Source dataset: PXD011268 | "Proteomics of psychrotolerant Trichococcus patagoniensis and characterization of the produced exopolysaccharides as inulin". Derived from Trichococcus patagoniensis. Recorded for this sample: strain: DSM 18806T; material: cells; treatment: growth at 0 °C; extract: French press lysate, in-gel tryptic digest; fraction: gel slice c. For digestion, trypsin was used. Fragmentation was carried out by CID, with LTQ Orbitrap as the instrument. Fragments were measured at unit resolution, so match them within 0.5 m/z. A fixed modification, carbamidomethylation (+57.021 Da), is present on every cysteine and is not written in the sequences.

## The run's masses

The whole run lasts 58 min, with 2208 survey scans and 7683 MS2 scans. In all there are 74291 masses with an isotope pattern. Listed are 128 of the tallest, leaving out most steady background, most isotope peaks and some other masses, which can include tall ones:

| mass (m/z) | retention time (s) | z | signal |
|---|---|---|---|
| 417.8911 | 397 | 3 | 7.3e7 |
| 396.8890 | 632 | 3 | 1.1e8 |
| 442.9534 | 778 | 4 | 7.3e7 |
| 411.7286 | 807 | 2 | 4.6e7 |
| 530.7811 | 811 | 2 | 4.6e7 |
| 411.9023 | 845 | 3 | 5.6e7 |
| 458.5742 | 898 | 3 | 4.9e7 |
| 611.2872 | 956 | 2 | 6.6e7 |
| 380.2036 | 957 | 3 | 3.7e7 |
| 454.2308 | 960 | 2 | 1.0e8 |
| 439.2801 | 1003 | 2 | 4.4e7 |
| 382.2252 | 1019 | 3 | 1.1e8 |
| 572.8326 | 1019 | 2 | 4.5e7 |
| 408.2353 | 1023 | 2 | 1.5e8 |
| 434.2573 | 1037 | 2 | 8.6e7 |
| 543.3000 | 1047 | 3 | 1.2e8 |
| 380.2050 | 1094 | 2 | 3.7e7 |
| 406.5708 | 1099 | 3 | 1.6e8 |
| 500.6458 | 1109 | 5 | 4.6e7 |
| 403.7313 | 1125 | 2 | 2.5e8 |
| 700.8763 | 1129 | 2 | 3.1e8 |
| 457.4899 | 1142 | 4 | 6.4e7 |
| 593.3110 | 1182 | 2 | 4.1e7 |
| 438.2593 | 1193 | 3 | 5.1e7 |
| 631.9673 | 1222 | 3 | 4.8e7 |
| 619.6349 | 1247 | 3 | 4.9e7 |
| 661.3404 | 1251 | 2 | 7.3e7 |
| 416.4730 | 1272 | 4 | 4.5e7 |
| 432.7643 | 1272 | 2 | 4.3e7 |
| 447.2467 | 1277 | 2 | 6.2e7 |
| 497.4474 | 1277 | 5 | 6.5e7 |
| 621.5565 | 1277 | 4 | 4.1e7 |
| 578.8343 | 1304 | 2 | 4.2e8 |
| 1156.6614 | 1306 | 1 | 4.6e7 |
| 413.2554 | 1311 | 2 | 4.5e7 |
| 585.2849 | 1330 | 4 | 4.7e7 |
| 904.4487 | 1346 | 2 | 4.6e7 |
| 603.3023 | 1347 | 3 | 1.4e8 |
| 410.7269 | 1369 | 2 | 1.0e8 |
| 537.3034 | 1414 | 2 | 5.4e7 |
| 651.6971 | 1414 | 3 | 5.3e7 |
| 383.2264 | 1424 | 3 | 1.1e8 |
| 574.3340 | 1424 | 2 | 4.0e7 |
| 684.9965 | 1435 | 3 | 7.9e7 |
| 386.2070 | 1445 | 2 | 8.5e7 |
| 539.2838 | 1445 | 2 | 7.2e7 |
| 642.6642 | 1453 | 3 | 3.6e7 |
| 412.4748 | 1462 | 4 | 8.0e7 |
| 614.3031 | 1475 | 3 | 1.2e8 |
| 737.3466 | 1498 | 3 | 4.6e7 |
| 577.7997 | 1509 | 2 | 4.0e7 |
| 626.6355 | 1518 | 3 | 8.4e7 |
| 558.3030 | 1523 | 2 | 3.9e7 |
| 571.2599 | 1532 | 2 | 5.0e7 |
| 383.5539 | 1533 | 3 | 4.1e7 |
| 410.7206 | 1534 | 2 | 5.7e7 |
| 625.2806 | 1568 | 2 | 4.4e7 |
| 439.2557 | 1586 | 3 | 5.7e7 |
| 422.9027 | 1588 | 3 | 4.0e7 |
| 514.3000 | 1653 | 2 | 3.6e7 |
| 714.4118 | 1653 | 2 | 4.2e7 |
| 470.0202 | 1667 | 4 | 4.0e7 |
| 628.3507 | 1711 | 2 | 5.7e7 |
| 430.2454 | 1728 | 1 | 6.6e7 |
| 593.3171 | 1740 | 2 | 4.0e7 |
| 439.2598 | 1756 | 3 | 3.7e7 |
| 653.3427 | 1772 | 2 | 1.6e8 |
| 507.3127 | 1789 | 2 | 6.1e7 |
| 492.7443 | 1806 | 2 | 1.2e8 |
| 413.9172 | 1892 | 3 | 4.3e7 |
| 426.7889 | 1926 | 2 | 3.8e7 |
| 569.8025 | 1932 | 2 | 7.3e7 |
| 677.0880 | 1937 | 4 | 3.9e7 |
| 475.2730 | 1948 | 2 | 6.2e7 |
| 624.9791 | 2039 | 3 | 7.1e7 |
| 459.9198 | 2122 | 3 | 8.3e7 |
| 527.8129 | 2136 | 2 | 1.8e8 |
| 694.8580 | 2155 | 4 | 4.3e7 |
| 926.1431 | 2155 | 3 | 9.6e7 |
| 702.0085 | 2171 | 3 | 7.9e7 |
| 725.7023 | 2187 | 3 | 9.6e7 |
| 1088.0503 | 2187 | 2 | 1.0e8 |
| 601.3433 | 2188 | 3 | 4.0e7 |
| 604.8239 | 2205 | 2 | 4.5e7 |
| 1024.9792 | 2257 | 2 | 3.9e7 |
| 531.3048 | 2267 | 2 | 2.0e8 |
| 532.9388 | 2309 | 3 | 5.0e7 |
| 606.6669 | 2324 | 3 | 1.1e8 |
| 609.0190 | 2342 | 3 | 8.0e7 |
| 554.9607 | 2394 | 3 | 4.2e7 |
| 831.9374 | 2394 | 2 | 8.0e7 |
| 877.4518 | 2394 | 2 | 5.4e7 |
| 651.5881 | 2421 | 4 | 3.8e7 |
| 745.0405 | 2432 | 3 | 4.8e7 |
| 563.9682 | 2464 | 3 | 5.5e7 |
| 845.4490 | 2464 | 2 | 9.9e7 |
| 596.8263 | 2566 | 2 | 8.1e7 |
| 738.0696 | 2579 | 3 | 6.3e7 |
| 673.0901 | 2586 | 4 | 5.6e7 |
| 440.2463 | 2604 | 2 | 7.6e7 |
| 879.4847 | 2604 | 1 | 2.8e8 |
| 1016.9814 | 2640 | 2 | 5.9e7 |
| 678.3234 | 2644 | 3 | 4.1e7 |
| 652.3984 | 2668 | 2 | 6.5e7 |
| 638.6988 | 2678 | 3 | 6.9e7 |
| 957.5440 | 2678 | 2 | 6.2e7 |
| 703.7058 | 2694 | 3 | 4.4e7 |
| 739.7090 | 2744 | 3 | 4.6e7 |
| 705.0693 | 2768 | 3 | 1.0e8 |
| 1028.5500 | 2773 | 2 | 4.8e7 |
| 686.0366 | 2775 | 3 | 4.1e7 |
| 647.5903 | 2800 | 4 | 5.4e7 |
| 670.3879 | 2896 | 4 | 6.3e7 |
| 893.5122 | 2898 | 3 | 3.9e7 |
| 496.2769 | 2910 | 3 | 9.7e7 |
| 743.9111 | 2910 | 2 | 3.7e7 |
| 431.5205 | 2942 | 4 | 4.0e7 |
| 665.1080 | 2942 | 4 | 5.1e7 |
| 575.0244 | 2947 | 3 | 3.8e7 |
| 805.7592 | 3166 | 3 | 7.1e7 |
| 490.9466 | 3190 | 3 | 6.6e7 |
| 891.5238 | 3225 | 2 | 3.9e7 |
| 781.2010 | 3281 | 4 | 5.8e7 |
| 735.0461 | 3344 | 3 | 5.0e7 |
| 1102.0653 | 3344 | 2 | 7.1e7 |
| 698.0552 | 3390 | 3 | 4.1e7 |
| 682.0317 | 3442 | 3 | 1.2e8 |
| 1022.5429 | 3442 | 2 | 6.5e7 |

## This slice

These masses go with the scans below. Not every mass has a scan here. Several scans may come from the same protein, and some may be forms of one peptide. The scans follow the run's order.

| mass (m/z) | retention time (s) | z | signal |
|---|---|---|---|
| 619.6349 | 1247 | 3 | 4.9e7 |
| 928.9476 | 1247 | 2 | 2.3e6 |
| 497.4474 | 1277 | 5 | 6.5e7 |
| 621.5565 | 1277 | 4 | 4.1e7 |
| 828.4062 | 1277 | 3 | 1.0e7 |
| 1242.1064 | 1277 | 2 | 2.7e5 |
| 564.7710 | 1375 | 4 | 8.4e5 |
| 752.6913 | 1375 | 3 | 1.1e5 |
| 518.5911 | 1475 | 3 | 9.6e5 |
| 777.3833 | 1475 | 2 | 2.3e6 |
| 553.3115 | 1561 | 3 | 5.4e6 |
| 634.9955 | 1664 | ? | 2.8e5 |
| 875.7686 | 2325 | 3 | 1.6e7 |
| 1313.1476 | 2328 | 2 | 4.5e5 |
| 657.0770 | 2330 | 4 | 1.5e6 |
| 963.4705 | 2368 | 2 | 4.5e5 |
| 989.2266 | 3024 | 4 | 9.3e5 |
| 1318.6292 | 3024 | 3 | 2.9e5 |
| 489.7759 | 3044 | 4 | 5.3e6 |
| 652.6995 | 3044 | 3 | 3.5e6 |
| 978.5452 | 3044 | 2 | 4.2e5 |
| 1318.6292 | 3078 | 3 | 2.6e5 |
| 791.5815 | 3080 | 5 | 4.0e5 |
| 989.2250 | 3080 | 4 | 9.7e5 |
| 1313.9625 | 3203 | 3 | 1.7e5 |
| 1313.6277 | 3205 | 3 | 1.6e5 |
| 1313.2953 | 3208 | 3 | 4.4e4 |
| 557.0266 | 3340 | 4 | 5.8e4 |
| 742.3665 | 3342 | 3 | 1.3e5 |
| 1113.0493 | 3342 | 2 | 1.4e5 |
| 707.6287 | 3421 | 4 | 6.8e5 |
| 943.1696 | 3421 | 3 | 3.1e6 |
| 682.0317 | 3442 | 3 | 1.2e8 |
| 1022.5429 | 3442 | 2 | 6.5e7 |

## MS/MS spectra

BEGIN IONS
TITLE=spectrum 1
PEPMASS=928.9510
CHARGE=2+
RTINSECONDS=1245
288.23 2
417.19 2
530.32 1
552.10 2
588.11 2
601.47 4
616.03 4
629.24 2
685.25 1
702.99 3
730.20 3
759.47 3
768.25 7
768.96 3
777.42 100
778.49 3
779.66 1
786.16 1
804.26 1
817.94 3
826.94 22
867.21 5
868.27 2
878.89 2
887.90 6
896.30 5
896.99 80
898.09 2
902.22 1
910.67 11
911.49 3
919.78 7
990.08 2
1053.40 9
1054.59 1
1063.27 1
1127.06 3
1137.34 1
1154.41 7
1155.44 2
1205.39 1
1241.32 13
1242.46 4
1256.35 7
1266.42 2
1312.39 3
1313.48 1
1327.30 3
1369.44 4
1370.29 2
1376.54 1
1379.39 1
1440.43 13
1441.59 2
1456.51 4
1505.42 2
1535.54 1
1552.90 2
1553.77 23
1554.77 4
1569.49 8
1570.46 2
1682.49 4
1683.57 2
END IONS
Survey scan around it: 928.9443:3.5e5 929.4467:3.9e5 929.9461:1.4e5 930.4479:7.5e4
Putative peptide: GM[Oxidation]VPSGASTGEHEAIELR, 0.99
Protein: Enolase (eno, A0A2T5IN80)
What each peak is: 288.23 is y2 | 417.19 is y3 | 616.03 is b7 | 702.99 is b8 | 730.20 is y6 | 768.25 is y15-H2O++ | 777.42 is y15++ | 826.94 is y16++ | 867.21 is y7 | 868.27 is y7 iso1 | 919.78 is precursor-H2O++ | 990.08 is b11 | 1053.40 is y9 | 1054.59 is y9 iso1 | 1154.41 is y10 | 1155.44 is y10 iso1 | 1241.32 is y11 | 1242.46 is y11 iso1 | 1256.35 is b13 | 1312.39 is y12 | 1313.48 is y12 iso1 | 1327.30 is b14 | 1369.44 is y13 | 1370.29 is y13 iso1 | 1440.43 is b15 | 1441.59 is b15 iso1 | 1456.51 is y14 | 1553.77 is y15 | 1554.77 is y15 iso1 | 1569.49 is b16 | 1570.46 is b16 iso1 | 1682.49 is b17 | 1683.57 is b17 iso1

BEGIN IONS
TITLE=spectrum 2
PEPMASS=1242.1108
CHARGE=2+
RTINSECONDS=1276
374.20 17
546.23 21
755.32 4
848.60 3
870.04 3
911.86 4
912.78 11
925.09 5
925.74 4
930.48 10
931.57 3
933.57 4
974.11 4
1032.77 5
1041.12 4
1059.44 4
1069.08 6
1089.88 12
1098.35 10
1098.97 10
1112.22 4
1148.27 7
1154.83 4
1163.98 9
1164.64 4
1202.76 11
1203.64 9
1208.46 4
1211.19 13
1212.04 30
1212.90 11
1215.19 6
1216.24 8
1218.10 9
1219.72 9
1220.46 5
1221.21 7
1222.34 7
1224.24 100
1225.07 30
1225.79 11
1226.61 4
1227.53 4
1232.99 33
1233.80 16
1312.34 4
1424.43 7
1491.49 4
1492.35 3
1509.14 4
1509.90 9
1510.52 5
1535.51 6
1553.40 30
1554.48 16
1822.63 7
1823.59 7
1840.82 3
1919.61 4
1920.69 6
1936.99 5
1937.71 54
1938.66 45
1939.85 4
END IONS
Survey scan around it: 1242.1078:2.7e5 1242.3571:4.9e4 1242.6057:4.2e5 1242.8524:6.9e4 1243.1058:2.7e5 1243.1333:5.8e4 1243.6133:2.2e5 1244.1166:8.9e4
Putative peptide: GMVPSGASTGEHEAIELRDGDKAR, 0.90
Protein: Enolase (eno, A0A2T5IN80)
What each peak is: 374.20 is y3 | 546.23 is y5 | 755.32 is y13++ | 848.60 is y15++ | 930.48 is y8 | 931.57 is y8 iso1 | 1059.44 is y9 | 1098.97 is y21++ | 1148.27 is y22++ | 1225.79 is y11-H2O | 1232.99 is precursor-H2O++ | 1424.43 is b15 | 1509.90 is y13 | 1535.51 is b16-H2O | 1553.40 is b16 | 1554.48 is b16 iso1 | 1822.63 is b18 | 1823.59 is b18 iso1 | 1920.69 is b19-NH3 | 1936.99 is y18-H2O | 1937.71 is b19 | 1938.66 is b19 iso1

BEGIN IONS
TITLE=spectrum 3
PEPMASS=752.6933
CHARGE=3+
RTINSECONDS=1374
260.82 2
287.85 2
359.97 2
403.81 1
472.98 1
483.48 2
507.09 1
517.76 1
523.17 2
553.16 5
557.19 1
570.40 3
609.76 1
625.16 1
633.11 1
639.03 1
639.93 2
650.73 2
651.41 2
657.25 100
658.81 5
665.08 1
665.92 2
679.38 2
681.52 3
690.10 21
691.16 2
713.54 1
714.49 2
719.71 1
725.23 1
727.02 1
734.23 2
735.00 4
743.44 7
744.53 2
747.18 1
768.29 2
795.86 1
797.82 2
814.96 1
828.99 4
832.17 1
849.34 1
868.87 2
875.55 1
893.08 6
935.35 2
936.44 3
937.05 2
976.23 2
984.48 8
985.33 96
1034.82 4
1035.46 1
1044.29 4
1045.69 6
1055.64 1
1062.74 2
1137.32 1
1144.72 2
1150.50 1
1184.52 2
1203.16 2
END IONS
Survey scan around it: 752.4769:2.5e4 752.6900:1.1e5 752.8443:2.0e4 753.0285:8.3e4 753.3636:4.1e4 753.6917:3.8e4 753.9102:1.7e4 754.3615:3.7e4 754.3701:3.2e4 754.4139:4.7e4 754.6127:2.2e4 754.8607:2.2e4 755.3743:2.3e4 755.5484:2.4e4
Relative to scan 2, the neutral mass is about 227.15 Da lighter. Shifted by that mass, divided by the ion's charge: scan 2's y15++ to 735.00 (y13++ here), y21++ to 985.33 (y19++ here), y22++ to 1034.82 (y20++ here).
Putative peptide: GMVPSGASTGEHEAIELRDGDK, 0.90
Protein: Enolase (eno, A0A2T5IN80)
What each peak is: 553.16 is y15+++ | 657.25 is y19+++ | 690.10 is y20+++ | 735.00 is y13++ | 828.99 is y15++ | 893.08 is y17++ | 936.44 is y18++ | 985.33 is y19++ | 1034.82 is y20++

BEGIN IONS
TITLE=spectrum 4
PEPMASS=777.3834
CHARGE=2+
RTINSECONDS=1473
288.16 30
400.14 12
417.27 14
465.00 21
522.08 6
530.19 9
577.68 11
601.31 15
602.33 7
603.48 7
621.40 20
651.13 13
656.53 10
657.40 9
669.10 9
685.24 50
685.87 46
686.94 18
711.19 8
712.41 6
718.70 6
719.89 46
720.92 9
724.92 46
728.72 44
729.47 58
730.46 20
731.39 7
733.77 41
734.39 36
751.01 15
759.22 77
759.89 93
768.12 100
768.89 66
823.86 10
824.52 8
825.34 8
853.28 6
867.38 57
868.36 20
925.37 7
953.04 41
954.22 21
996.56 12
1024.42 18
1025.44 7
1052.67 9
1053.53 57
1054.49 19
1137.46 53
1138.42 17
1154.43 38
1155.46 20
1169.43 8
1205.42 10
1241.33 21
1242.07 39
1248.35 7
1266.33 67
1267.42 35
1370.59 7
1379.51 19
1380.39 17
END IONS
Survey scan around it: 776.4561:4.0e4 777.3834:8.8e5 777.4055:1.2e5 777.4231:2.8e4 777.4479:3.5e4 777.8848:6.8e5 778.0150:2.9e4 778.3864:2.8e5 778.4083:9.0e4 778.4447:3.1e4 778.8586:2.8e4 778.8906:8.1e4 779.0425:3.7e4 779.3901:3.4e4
Compared with scan 1, this peptide measures about 303.14 Da lighter. Recurring here: scan 1's y2, y3, y7, y9, y10 and y11. Shifted by that mass: scan 1's b8 to 400.14 (b5 here), b14 to 1024.42 (b11 here), b15 to 1137.46 (b12 here), b16 to 1266.33 (b13 here), b17 to 1379.51 (b14 here).
Putative peptide: PSGASTGEHEAIELR, 0.99
Protein: Enolase (eno, A0A2T5IN80)
What each peak is: 288.16 is y2 | 400.14 is b5 | 417.27 is y3 | 530.19 is y4 | 577.68 is y10++ | 601.31 is y5 | 602.33 is y5 iso1 | 621.40 is y11++ | 669.10 is b8-H2O | 685.24 is y13++ | 728.72 is y14++ | 768.12 is precursor-H2O++ | 824.52 is b9 | 867.38 is y7 | 868.36 is y7 iso1 | 925.37 is a10 | 996.56 is y8 | 1024.42 is b11 | 1025.44 is b11 iso1 | 1053.53 is y9 | 1054.49 is y9 iso1 | 1137.46 is b12 | 1138.42 is b12 iso1 | 1154.43 is y10 | 1155.46 is y10 iso1 | 1241.33 is y11 | 1248.35 is b13-H2O | 1266.33 is b13 | 1267.42 is b13 iso1 | 1379.51 is b14 | 1380.39 is b14 iso1

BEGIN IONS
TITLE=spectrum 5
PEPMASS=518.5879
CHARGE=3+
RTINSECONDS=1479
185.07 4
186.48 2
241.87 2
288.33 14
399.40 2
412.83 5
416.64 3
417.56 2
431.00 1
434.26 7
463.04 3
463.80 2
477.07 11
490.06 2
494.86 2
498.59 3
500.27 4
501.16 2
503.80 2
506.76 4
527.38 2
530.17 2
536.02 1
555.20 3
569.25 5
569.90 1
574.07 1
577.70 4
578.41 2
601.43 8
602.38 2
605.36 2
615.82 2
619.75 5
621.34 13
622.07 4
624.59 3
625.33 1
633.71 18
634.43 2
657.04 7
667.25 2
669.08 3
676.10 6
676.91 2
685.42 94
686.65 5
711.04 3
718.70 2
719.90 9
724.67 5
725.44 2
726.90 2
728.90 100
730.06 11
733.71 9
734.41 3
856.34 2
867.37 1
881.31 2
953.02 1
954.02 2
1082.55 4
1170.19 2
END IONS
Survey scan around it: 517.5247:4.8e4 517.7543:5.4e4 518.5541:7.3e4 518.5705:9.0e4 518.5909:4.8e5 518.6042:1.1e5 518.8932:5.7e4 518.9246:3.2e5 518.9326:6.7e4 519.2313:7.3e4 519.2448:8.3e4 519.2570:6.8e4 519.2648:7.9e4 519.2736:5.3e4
Same neutral mass as scan 4, at another charge and at about the same time. Shared peaks include scan 4's y2, y5, y10++, y11++, y13++ and y14++.
Putative peptide: PSGASTGEHEAIELR, 0.90
Protein: Enolase (eno, A0A2T5IN80)
What each peak is: 185.07 is b2 | 288.33 is y2 | 412.83 is b9++ | 434.26 is y7++ | 477.07 is b10++ | 577.70 is y10++ | 601.43 is y5 | 602.38 is y5 iso1 | 621.34 is y11++ | 633.71 is b13++ | 657.04 is y12++ | 685.42 is y13++ | 719.90 is y14-H2O++ | 728.90 is y14++

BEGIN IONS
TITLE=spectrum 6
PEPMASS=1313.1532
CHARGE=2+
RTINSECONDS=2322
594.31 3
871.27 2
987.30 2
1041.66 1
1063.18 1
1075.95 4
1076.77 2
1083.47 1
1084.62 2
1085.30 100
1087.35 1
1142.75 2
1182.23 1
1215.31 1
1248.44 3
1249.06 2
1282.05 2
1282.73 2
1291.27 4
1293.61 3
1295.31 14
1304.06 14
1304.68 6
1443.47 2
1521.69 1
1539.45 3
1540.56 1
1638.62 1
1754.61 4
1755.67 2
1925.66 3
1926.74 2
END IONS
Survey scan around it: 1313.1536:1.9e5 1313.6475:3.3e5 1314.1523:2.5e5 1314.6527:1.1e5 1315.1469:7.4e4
Putative peptide: EVLDSRGNPTIEVEVYTESGAFGR, 0.90
Protein: Enolase (eno, A0A2T5IN80)
What each peak is: 594.31 is y6 | 871.27 is b8 | 987.30 is y9 | 1075.95 is y20-H2O++ | 1085.30 is y20++ | 1215.31 is y11 | 1248.44 is y23++ | 1293.61 is b12-H2O | 1304.06 is precursor-H2O++ | 1638.62 is b15 | 1754.61 is y16 | 1755.67 is y16 iso1 | 1925.66 is y18 | 1926.74 is y18 iso1

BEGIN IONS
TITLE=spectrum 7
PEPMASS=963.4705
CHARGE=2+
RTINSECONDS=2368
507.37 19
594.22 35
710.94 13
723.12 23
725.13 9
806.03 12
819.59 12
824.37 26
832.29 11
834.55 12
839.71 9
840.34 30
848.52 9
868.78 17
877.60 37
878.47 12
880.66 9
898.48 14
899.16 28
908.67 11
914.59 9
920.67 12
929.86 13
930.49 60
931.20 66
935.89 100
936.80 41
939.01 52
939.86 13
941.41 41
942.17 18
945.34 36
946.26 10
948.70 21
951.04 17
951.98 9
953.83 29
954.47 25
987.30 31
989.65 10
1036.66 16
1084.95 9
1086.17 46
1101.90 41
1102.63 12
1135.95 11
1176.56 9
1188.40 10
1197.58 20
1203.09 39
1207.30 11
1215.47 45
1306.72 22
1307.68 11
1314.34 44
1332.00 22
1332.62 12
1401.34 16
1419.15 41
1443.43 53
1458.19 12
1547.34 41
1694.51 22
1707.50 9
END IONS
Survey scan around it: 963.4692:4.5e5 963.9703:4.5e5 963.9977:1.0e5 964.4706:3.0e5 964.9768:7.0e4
Relative to scan 6, this peptide measures about 699.37 Da lighter. Shared peaks include scan 6's y6, y9 and y11.
Putative peptide: GNPTIEVEVYTESGAFGR, 0.99
Protein: Enolase (eno, A0A2T5IN80)
What each peak is: 594.22 is y6 | 710.94 is b7 | 723.12 is y7 | 824.37 is y8 | 840.34 is b8 | 877.60 is y16++ | 954.47 is precursor-H2O++ | 987.30 is y9 | 1086.17 is y10 | 1215.47 is y11 | 1314.34 is y12 | 1332.62 is b12 | 1401.34 is b13-H2O | 1443.43 is y13 | 1547.34 is b15 | 1694.51 is b16

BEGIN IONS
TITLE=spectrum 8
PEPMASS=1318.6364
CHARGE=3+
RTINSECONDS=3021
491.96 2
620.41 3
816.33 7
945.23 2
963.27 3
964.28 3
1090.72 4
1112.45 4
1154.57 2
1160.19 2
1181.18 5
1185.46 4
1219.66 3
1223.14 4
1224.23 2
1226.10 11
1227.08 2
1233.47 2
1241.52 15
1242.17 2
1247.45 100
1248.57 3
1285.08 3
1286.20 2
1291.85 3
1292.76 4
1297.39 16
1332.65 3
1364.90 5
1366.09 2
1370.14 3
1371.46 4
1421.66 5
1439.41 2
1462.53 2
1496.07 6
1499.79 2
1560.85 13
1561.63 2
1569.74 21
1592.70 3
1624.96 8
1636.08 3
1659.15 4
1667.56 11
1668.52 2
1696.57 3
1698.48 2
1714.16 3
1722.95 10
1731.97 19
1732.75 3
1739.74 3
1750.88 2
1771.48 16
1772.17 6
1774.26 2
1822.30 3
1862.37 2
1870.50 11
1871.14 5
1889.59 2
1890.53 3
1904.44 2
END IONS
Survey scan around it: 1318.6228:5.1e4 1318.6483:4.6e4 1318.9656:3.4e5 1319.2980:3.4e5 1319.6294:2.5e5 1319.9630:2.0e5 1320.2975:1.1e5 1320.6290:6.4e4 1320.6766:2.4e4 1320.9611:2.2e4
Putative peptide: TLPTPMMNIINGGSHADNSIDFQEFM[Oxidation]IM[Oxidation]PVGAPTFK, 0.99
Protein: Enolase (eno, A0A2T5IN80)
What each peak is: 620.41 is y6 | 816.33 is y8 | 1090.72 is b21++ | 1112.45 is b10 | 1160.19 is y20++ | 1241.52 is y34-H2O+++ | 1247.45 is y34+++ | 1285.08 is y35+++ | 1292.76 is b24++ | 1364.90 is y25++ | 1421.66 is y26++ | 1496.07 is b27++ | 1499.79 is y13 | 1560.85 is b28-H2O++ | 1569.74 is b28++ | 1667.56 is b30++ | 1696.57 is b31++ | 1722.95 is y31++ or b32-H2O++ | 1731.97 is b32++ | 1750.88 is b17 | 1771.48 is y32++ or b33-H2O++ | 1870.50 is y34++ | 1904.44 is b35++

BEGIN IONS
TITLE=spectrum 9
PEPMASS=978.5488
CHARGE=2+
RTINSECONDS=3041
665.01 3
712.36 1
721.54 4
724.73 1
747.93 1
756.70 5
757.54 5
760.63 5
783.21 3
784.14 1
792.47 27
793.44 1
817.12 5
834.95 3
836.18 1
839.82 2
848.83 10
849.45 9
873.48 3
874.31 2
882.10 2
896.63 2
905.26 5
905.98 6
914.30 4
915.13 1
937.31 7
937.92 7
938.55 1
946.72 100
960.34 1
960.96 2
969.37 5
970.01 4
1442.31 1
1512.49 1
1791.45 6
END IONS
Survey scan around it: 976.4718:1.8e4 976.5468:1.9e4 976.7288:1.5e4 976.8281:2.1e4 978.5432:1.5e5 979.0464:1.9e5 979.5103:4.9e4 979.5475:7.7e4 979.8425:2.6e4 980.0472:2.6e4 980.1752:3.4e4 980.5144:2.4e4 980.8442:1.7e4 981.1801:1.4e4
Putative peptide: EALRM[Oxidation]GAEVFHALAAILK, 0.99
Protein: Enolase (eno, A0A2T5IN80)
What each peak is: 665.01 is b12++ | 721.54 is b13++ | 792.47 is b15++ | 848.83 is b16++ | 914.30 is y17++

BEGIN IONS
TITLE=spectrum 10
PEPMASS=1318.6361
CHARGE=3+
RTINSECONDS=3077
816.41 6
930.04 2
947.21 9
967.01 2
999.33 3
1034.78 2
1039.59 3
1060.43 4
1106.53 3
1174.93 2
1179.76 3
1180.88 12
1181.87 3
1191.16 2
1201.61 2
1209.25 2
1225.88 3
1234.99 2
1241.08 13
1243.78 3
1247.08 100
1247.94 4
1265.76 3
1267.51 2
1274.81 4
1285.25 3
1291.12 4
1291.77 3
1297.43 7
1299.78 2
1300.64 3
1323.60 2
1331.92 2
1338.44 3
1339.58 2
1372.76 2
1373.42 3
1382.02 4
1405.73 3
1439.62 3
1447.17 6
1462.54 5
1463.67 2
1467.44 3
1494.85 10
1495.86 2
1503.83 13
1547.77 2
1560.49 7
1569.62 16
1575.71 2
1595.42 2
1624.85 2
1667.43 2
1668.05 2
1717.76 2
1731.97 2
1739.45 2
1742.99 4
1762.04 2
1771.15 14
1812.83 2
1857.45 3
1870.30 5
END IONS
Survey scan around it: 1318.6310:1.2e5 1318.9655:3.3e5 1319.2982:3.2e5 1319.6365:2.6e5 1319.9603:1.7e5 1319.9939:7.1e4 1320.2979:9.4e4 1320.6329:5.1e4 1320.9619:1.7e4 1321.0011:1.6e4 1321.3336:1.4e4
Same precursor as scan 8. A modification may sit on another residue here, which would move the fragments between the two sites. Recurring here: scan 8's b28++, y8, y34++ and y34+++.
Putative peptide: TLPTPM[Oxidation]M[Oxidation]NIINGGSHADNSIDFQEFMIMPVGAPTFK, 0.99
Protein: Enolase (eno, A0A2T5IN80)
What each peak is: 816.41 is y8 | 947.21 is y9 | 1060.43 is y10 | 1106.53 is b21++ | 1241.08 is y34-H2O+++ | 1247.08 is y34+++ | 1297.43 is b12-H2O | 1338.44 is y12 | 1339.58 is y12 iso1 | 1382.02 is b25++ | 1405.73 is y26++ | 1467.44 is y13 | 1494.85 is b27-H2O++ | 1503.83 is b27++ | 1569.62 is b28++ | 1575.71 is y29++ | 1771.15 is y32++ or b33-H2O++ | 1870.30 is y34++

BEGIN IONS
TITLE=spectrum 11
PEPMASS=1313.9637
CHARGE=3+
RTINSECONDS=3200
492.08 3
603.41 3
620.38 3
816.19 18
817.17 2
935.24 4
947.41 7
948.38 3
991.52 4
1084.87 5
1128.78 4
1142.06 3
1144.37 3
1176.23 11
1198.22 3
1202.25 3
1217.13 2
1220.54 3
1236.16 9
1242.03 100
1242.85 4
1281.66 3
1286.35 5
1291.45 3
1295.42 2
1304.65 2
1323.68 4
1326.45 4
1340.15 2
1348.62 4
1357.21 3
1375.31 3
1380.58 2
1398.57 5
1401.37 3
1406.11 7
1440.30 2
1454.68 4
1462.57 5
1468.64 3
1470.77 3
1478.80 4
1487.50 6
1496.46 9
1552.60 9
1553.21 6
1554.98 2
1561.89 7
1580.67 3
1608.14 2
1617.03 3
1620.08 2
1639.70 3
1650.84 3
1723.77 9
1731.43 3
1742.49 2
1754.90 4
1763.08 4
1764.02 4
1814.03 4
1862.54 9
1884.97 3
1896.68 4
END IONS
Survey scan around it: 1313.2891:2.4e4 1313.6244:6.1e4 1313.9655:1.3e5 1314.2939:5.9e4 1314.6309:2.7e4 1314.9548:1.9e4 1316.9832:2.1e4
Putative peptide: TLPTPMM[Oxidation]NIIN[Deamidated]GGSHADNSIDFQEFMIMPVGAPTFK with an M+1 precursor, 0.45; TLPTPMM[Oxidation]NIINGGSHADNSIDFQEFMIMPVGAPTFK with an M+2 precursor, 0.20; TLPTPM[Oxidation]MNIINGGSHADNSIDFQEFMIMPVGAPTFK with an M+2 precursor, 0.20
Protein: Enolase (eno, A0A2T5IN80)
What each peak is (first sequence): 620.38 is y6 | 816.19 is y8 | 817.17 is y8 iso1 | 947.41 is y9 | 948.38 is y9 iso1 | 1176.23 is y32+++ | 1236.16 is b23++ or y34-H2O+++ | 1242.03 is y34+++ | 1291.45 is y23++ | 1348.62 is y25++ | 1406.11 is y26++ | 1440.30 is b26++ | 1462.57 is y27++ | 1496.46 is b27++ | 1862.54 is y34++

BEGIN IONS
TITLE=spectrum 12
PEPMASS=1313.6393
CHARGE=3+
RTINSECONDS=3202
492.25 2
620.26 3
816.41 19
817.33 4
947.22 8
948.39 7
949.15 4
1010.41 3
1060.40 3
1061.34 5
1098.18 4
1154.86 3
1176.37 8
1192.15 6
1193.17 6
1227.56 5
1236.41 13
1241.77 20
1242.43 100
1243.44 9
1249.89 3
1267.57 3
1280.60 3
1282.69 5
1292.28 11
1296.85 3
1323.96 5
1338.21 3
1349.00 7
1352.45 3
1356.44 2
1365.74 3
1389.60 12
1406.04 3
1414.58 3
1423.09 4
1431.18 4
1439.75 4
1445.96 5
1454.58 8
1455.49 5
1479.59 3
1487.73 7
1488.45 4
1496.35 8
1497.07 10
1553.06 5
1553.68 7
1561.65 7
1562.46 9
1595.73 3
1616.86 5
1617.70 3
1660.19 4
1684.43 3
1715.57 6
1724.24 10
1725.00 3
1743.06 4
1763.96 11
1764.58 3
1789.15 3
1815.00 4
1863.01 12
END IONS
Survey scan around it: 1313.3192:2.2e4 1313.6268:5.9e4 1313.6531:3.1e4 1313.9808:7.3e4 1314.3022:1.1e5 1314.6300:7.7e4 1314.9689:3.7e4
Putative peptide: TLPTPM[Oxidation]MNIIN[Deamidated]GGSHADNSIDFQEFMIMPVGAPTFK, 0.40; TLPTPMM[Oxidation]NIINGGSHADN[Deamidated]SIDFQEFMIMPVGAPTFK, 0.20; TLPTPM[Oxidation]MNIINGGSHADN[Deamidated]SIDFQEFMIMPVGAPTFK, 0.15
Same sequence; the site is what is uncertain.
Protein: Enolase (eno, A0A2T5IN80), if the peptide is right
What each peak is (first sequence): 620.26 is y6 | 816.41 is y8 | 817.33 is y8 iso1 | 947.22 is y9 | 1060.40 is y10 | 1176.37 is y32+++ | 1236.41 is b23++ | 1242.43 is y34+++ | 1292.28 is b24-H2O++ | 1406.04 is y26++ | 1497.07 is b27++ | 1562.46 is b28++ | 1595.73 is y14 | 1660.19 is b30++ | 1724.24 is b32++ | 1763.96 is y32++ or b33-H2O++ | 1863.01 is y34++

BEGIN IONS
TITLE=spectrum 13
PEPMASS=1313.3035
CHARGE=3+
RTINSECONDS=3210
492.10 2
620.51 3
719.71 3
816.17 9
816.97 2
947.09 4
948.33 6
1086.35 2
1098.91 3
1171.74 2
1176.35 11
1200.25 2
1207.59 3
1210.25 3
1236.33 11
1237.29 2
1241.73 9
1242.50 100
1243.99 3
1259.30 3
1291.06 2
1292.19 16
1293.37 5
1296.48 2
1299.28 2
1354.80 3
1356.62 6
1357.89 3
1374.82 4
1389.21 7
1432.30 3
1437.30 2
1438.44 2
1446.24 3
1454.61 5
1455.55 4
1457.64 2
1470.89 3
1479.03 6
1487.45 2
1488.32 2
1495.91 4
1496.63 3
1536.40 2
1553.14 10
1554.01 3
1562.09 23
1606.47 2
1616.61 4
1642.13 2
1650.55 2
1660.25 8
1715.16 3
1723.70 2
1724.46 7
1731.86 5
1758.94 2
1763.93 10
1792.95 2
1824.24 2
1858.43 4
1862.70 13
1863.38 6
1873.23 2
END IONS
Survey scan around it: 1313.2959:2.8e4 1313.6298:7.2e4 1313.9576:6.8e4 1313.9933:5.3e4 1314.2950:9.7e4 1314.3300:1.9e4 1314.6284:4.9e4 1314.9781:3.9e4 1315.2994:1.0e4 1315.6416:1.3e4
Compared with scan 10, this peptide measures about 16.00 Da lighter. Shared peaks include scan 10's y8. Shifted by that mass, divided by the ion's charge: scan 10's b28++ to 1562.09, y34++ to 1862.70.
Putative peptide: TLPTPMMNIINGGSHADNSIDFQEFM[Oxidation]IMPVGAPTFK, 0.55; TLPTPMMNIINGGSHADNSIDFQEFMIM[Oxidation]PVGAPTFK, 0.30
Same sequence; the site is what is uncertain.
Protein: Enolase (eno, A0A2T5IN80)
What each peak is (first sequence): 620.51 is y6 | 816.17 is y8 | 1176.35 is y32+++ | 1207.59 is y11 | 1236.33 is y34-H2O+++ or y34-NH3+++ | 1354.80 is y12 | 1356.62 is y25++ | 1553.14 is b28-H2O++ or b28-NH3++ | 1562.09 is b28++ | 1758.94 is y15 | 1862.70 is y34++

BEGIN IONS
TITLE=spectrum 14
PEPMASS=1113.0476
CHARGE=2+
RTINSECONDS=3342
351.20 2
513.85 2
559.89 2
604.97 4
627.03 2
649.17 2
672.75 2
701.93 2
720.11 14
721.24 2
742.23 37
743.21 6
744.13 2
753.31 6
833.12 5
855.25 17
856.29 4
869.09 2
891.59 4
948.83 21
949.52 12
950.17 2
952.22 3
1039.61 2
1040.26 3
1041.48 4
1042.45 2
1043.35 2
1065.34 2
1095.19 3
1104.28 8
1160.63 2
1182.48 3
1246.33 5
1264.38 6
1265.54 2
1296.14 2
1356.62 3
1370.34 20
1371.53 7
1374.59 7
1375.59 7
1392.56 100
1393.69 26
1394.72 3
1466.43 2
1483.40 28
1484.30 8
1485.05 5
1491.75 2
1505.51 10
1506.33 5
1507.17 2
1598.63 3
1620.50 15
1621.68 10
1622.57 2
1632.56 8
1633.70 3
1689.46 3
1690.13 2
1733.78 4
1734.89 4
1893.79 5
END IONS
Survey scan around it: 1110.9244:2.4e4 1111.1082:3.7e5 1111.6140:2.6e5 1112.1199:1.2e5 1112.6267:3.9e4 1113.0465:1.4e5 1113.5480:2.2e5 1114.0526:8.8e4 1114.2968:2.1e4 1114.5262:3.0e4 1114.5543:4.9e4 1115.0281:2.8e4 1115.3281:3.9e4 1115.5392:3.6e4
Putative peptide: AAADYLDIPLYQYLGGFNAK, carrying a sodium ion in place of a proton (+21.982 Da) at an undetermined site, 0.90
Protein: Enolase (eno, A0A2T5IN80)
What each peak is: 513.85 is b5 | 627.03 is b6 | 742.23 is b7 | 743.21 is b7 iso1 | 855.25 is b8 | 952.22 is b9 | 1065.34 is b10 | 1356.62 is b12 | 1370.34 is y12 | 1371.53 is y12 iso1 | 1483.40 is y13 | 1484.30 is y13 iso1 | 1598.63 is y14 | 1632.56 is b14 | 1633.70 is b14 iso1 | 1893.79 is b17

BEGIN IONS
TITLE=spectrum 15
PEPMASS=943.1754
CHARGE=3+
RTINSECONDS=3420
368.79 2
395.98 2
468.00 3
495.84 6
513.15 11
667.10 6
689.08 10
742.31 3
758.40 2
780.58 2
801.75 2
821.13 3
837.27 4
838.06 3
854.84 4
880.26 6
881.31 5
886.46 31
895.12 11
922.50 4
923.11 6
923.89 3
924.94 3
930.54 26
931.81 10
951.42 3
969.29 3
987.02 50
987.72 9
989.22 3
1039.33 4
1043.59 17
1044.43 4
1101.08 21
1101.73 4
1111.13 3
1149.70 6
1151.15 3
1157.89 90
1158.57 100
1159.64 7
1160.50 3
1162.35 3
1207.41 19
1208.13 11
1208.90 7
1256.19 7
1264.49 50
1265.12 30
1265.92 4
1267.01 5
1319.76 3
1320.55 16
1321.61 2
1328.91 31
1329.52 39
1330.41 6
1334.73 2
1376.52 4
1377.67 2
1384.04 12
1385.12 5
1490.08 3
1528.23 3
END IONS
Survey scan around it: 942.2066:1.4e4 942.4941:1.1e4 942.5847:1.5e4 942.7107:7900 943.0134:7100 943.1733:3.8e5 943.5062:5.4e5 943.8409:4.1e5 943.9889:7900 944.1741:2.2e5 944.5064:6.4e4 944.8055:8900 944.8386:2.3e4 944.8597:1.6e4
Putative peptide: AVENVNDIIADAILGFDVRDQLAIDK, 0.99
Protein: Enolase (eno, A0A2T5IN80)
What each peak is: 513.15 is b5 | 689.08 is y12++ | 742.31 is b7 | 895.12 is y16++ | 930.54 is y17++ | 951.42 is b9-NH3 | 987.02 is y18++ | 1043.59 is y19++ | 1101.08 is y20++ | 1158.57 is y21++ | 1208.13 is y22++ | 1264.49 is y23++ | 1319.76 is y11 | 1329.52 is y24++

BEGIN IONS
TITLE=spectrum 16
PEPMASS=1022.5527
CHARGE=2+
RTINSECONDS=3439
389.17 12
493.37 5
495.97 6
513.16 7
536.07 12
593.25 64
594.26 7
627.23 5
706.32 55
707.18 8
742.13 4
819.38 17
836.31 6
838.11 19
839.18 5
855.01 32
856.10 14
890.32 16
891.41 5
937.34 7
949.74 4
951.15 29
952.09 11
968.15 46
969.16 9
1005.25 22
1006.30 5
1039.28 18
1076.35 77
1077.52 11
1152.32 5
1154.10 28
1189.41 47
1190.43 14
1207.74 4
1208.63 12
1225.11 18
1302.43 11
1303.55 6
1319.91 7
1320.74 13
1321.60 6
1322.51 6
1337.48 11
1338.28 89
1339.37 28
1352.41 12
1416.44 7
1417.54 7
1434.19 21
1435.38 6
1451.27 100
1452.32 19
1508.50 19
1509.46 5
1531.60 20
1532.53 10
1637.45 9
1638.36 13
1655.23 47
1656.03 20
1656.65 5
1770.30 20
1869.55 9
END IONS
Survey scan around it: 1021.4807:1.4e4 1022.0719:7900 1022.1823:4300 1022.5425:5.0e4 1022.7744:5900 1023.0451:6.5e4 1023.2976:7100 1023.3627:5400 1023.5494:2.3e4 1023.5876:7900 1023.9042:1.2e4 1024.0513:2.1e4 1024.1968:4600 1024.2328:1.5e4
Relative to scan 15, the neutral mass is about 783.41 Da lighter. Shared peaks include scan 15's b5 and b7. Shifted by that mass, divided by the ion's charge: that scan's y11 to 536.07 (y4 here), y24++ to 937.34 (y17++ here).
Putative peptide: AVENVNDIIADAILGFDVR, 0.90
Protein: Enolase (eno, A0A2T5IN80)
What each peak is: 389.17 is y3 | 495.97 is b5-NH3 | 513.16 is b5 | 536.07 is y4 | 593.25 is y5 | 594.26 is y5 iso1 | 627.23 is b6 | 706.32 is y6 | 707.18 is y6 iso1 | 742.13 is b7 | 819.38 is y7 | 838.11 is b8-NH3 | 839.18 is b8-NH3 iso1 | 855.01 is b8 | 856.10 is b8 iso1 | 890.32 is y8 | 891.41 is y8 iso1 | 937.34 is y17++ | 951.15 is b9-NH3 | 952.09 is b9-NH3 iso1 | 968.15 is b9 | 969.16 is b9 iso1 | 1005.25 is y9 | 1006.30 is y9 iso1 | 1039.28 is b10 | 1076.35 is y10 | 1077.52 is y10 iso1 | 1154.10 is b11 | 1189.41 is y11 | 1190.43 is y11 iso1 | 1302.43 is y12 | 1303.55 is y12 iso1 | 1338.28 is b13 | 1339.37 is b13 iso1 | 1508.50 is b15 | 1509.46 is b15 iso1 | 1531.60 is y14 | 1532.53 is y14 iso1 | 1637.45 is b16-H2O | 1869.55 is b18

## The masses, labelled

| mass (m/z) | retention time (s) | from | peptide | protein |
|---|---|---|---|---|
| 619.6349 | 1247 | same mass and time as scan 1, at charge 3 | GM[Oxidation]VPSGASTGEHEAIELR | eno |
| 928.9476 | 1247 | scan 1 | GM[Oxidation]VPSGASTGEHEAIELR | eno |
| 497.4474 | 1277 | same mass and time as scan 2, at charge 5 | GMVPSGASTGEHEAIELRDGDKAR | eno |
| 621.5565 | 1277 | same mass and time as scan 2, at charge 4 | GMVPSGASTGEHEAIELRDGDKAR | eno |
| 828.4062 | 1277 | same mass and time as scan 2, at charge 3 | GMVPSGASTGEHEAIELRDGDKAR | eno |
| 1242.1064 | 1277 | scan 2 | GMVPSGASTGEHEAIELRDGDKAR | eno |
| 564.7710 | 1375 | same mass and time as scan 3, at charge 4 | GMVPSGASTGEHEAIELRDGDK | eno |
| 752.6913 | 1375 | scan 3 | GMVPSGASTGEHEAIELRDGDK | eno |
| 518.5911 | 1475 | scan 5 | PSGASTGEHEAIELR | eno |
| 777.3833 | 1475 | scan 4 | PSGASTGEHEAIELR | eno |
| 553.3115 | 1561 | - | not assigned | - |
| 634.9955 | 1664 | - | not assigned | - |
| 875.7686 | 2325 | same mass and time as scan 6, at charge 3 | EVLDSRGNPTIEVEVYTESGAFGR | eno |
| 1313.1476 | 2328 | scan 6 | EVLDSRGNPTIEVEVYTESGAFGR | eno |
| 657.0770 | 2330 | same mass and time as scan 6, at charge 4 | EVLDSRGNPTIEVEVYTESGAFGR | eno |
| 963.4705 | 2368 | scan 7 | GNPTIEVEVYTESGAFGR | eno |
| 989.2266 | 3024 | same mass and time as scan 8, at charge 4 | TLPTPMMNIINGGSHADNSIDFQEFM[Oxidation]IM[Oxidation]PVGAPTFK | eno |
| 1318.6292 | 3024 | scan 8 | TLPTPMMNIINGGSHADNSIDFQEFM[Oxidation]IM[Oxidation]PVGAPTFK | eno |
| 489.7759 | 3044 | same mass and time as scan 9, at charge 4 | EALRM[Oxidation]GAEVFHALAAILK | eno |
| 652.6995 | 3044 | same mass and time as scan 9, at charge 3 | EALRM[Oxidation]GAEVFHALAAILK | eno |
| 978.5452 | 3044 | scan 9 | EALRM[Oxidation]GAEVFHALAAILK | eno |
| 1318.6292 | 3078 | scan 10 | TLPTPM[Oxidation]M[Oxidation]NIINGGSHADNSIDFQEFMIMPVGAPTFK | eno |
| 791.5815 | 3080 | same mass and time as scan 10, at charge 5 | TLPTPM[Oxidation]M[Oxidation]NIINGGSHADNSIDFQEFMIMPVGAPTFK | eno |
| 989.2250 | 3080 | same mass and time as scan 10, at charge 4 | TLPTPM[Oxidation]M[Oxidation]NIINGGSHADNSIDFQEFMIMPVGAPTFK | eno |
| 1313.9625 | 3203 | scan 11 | TLPTPMM[Oxidation]NIIN[Deamidated]GGSHADNSIDFQEFMIMPVGAPTFK with an M+1 precursor (modification uncertain) | eno |
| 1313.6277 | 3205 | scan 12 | TLPTPM[Oxidation]MNIIN[Deamidated]GGSHADNSIDFQEFMIMPVGAPTFK (only a guess) | eno, if the peptide is right |
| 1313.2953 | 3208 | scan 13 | TLPTPMMNIINGGSHADNSIDFQEFM[Oxidation]IMPVGAPTFK (site uncertain) | eno |
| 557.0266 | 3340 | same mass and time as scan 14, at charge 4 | AAADYLDIPLYQYLGGFNAK with a sodium ion in place of a proton (+21.982 Da) (unlocalised) | eno |
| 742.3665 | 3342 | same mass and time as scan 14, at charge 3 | AAADYLDIPLYQYLGGFNAK plus a sodium ion in place of a proton (+21.982 Da), site not determined | eno |
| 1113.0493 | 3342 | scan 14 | AAADYLDIPLYQYLGGFNAK with a sodium ion in place of a proton (+21.982 Da); the site is not settled | eno |
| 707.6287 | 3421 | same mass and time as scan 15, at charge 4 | AVENVNDIIADAILGFDVRDQLAIDK | eno |
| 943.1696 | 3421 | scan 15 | AVENVNDIIADAILGFDVRDQLAIDK | eno |
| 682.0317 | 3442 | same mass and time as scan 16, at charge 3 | AVENVNDIIADAILGFDVR | eno |
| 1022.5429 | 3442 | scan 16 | AVENVNDIIADAILGFDVR | eno |

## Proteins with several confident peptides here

- Scans 1, 2, 3, 4, 5, 6, 7, 8, 9, 10, 11, 13, 14, 15 and 16: 11 peptides of Enolase (eno, A0A2T5IN80). These scans cover residues 11-58, 67-92 and 121-194 of its 432 residues. Scan 12 may belong here too.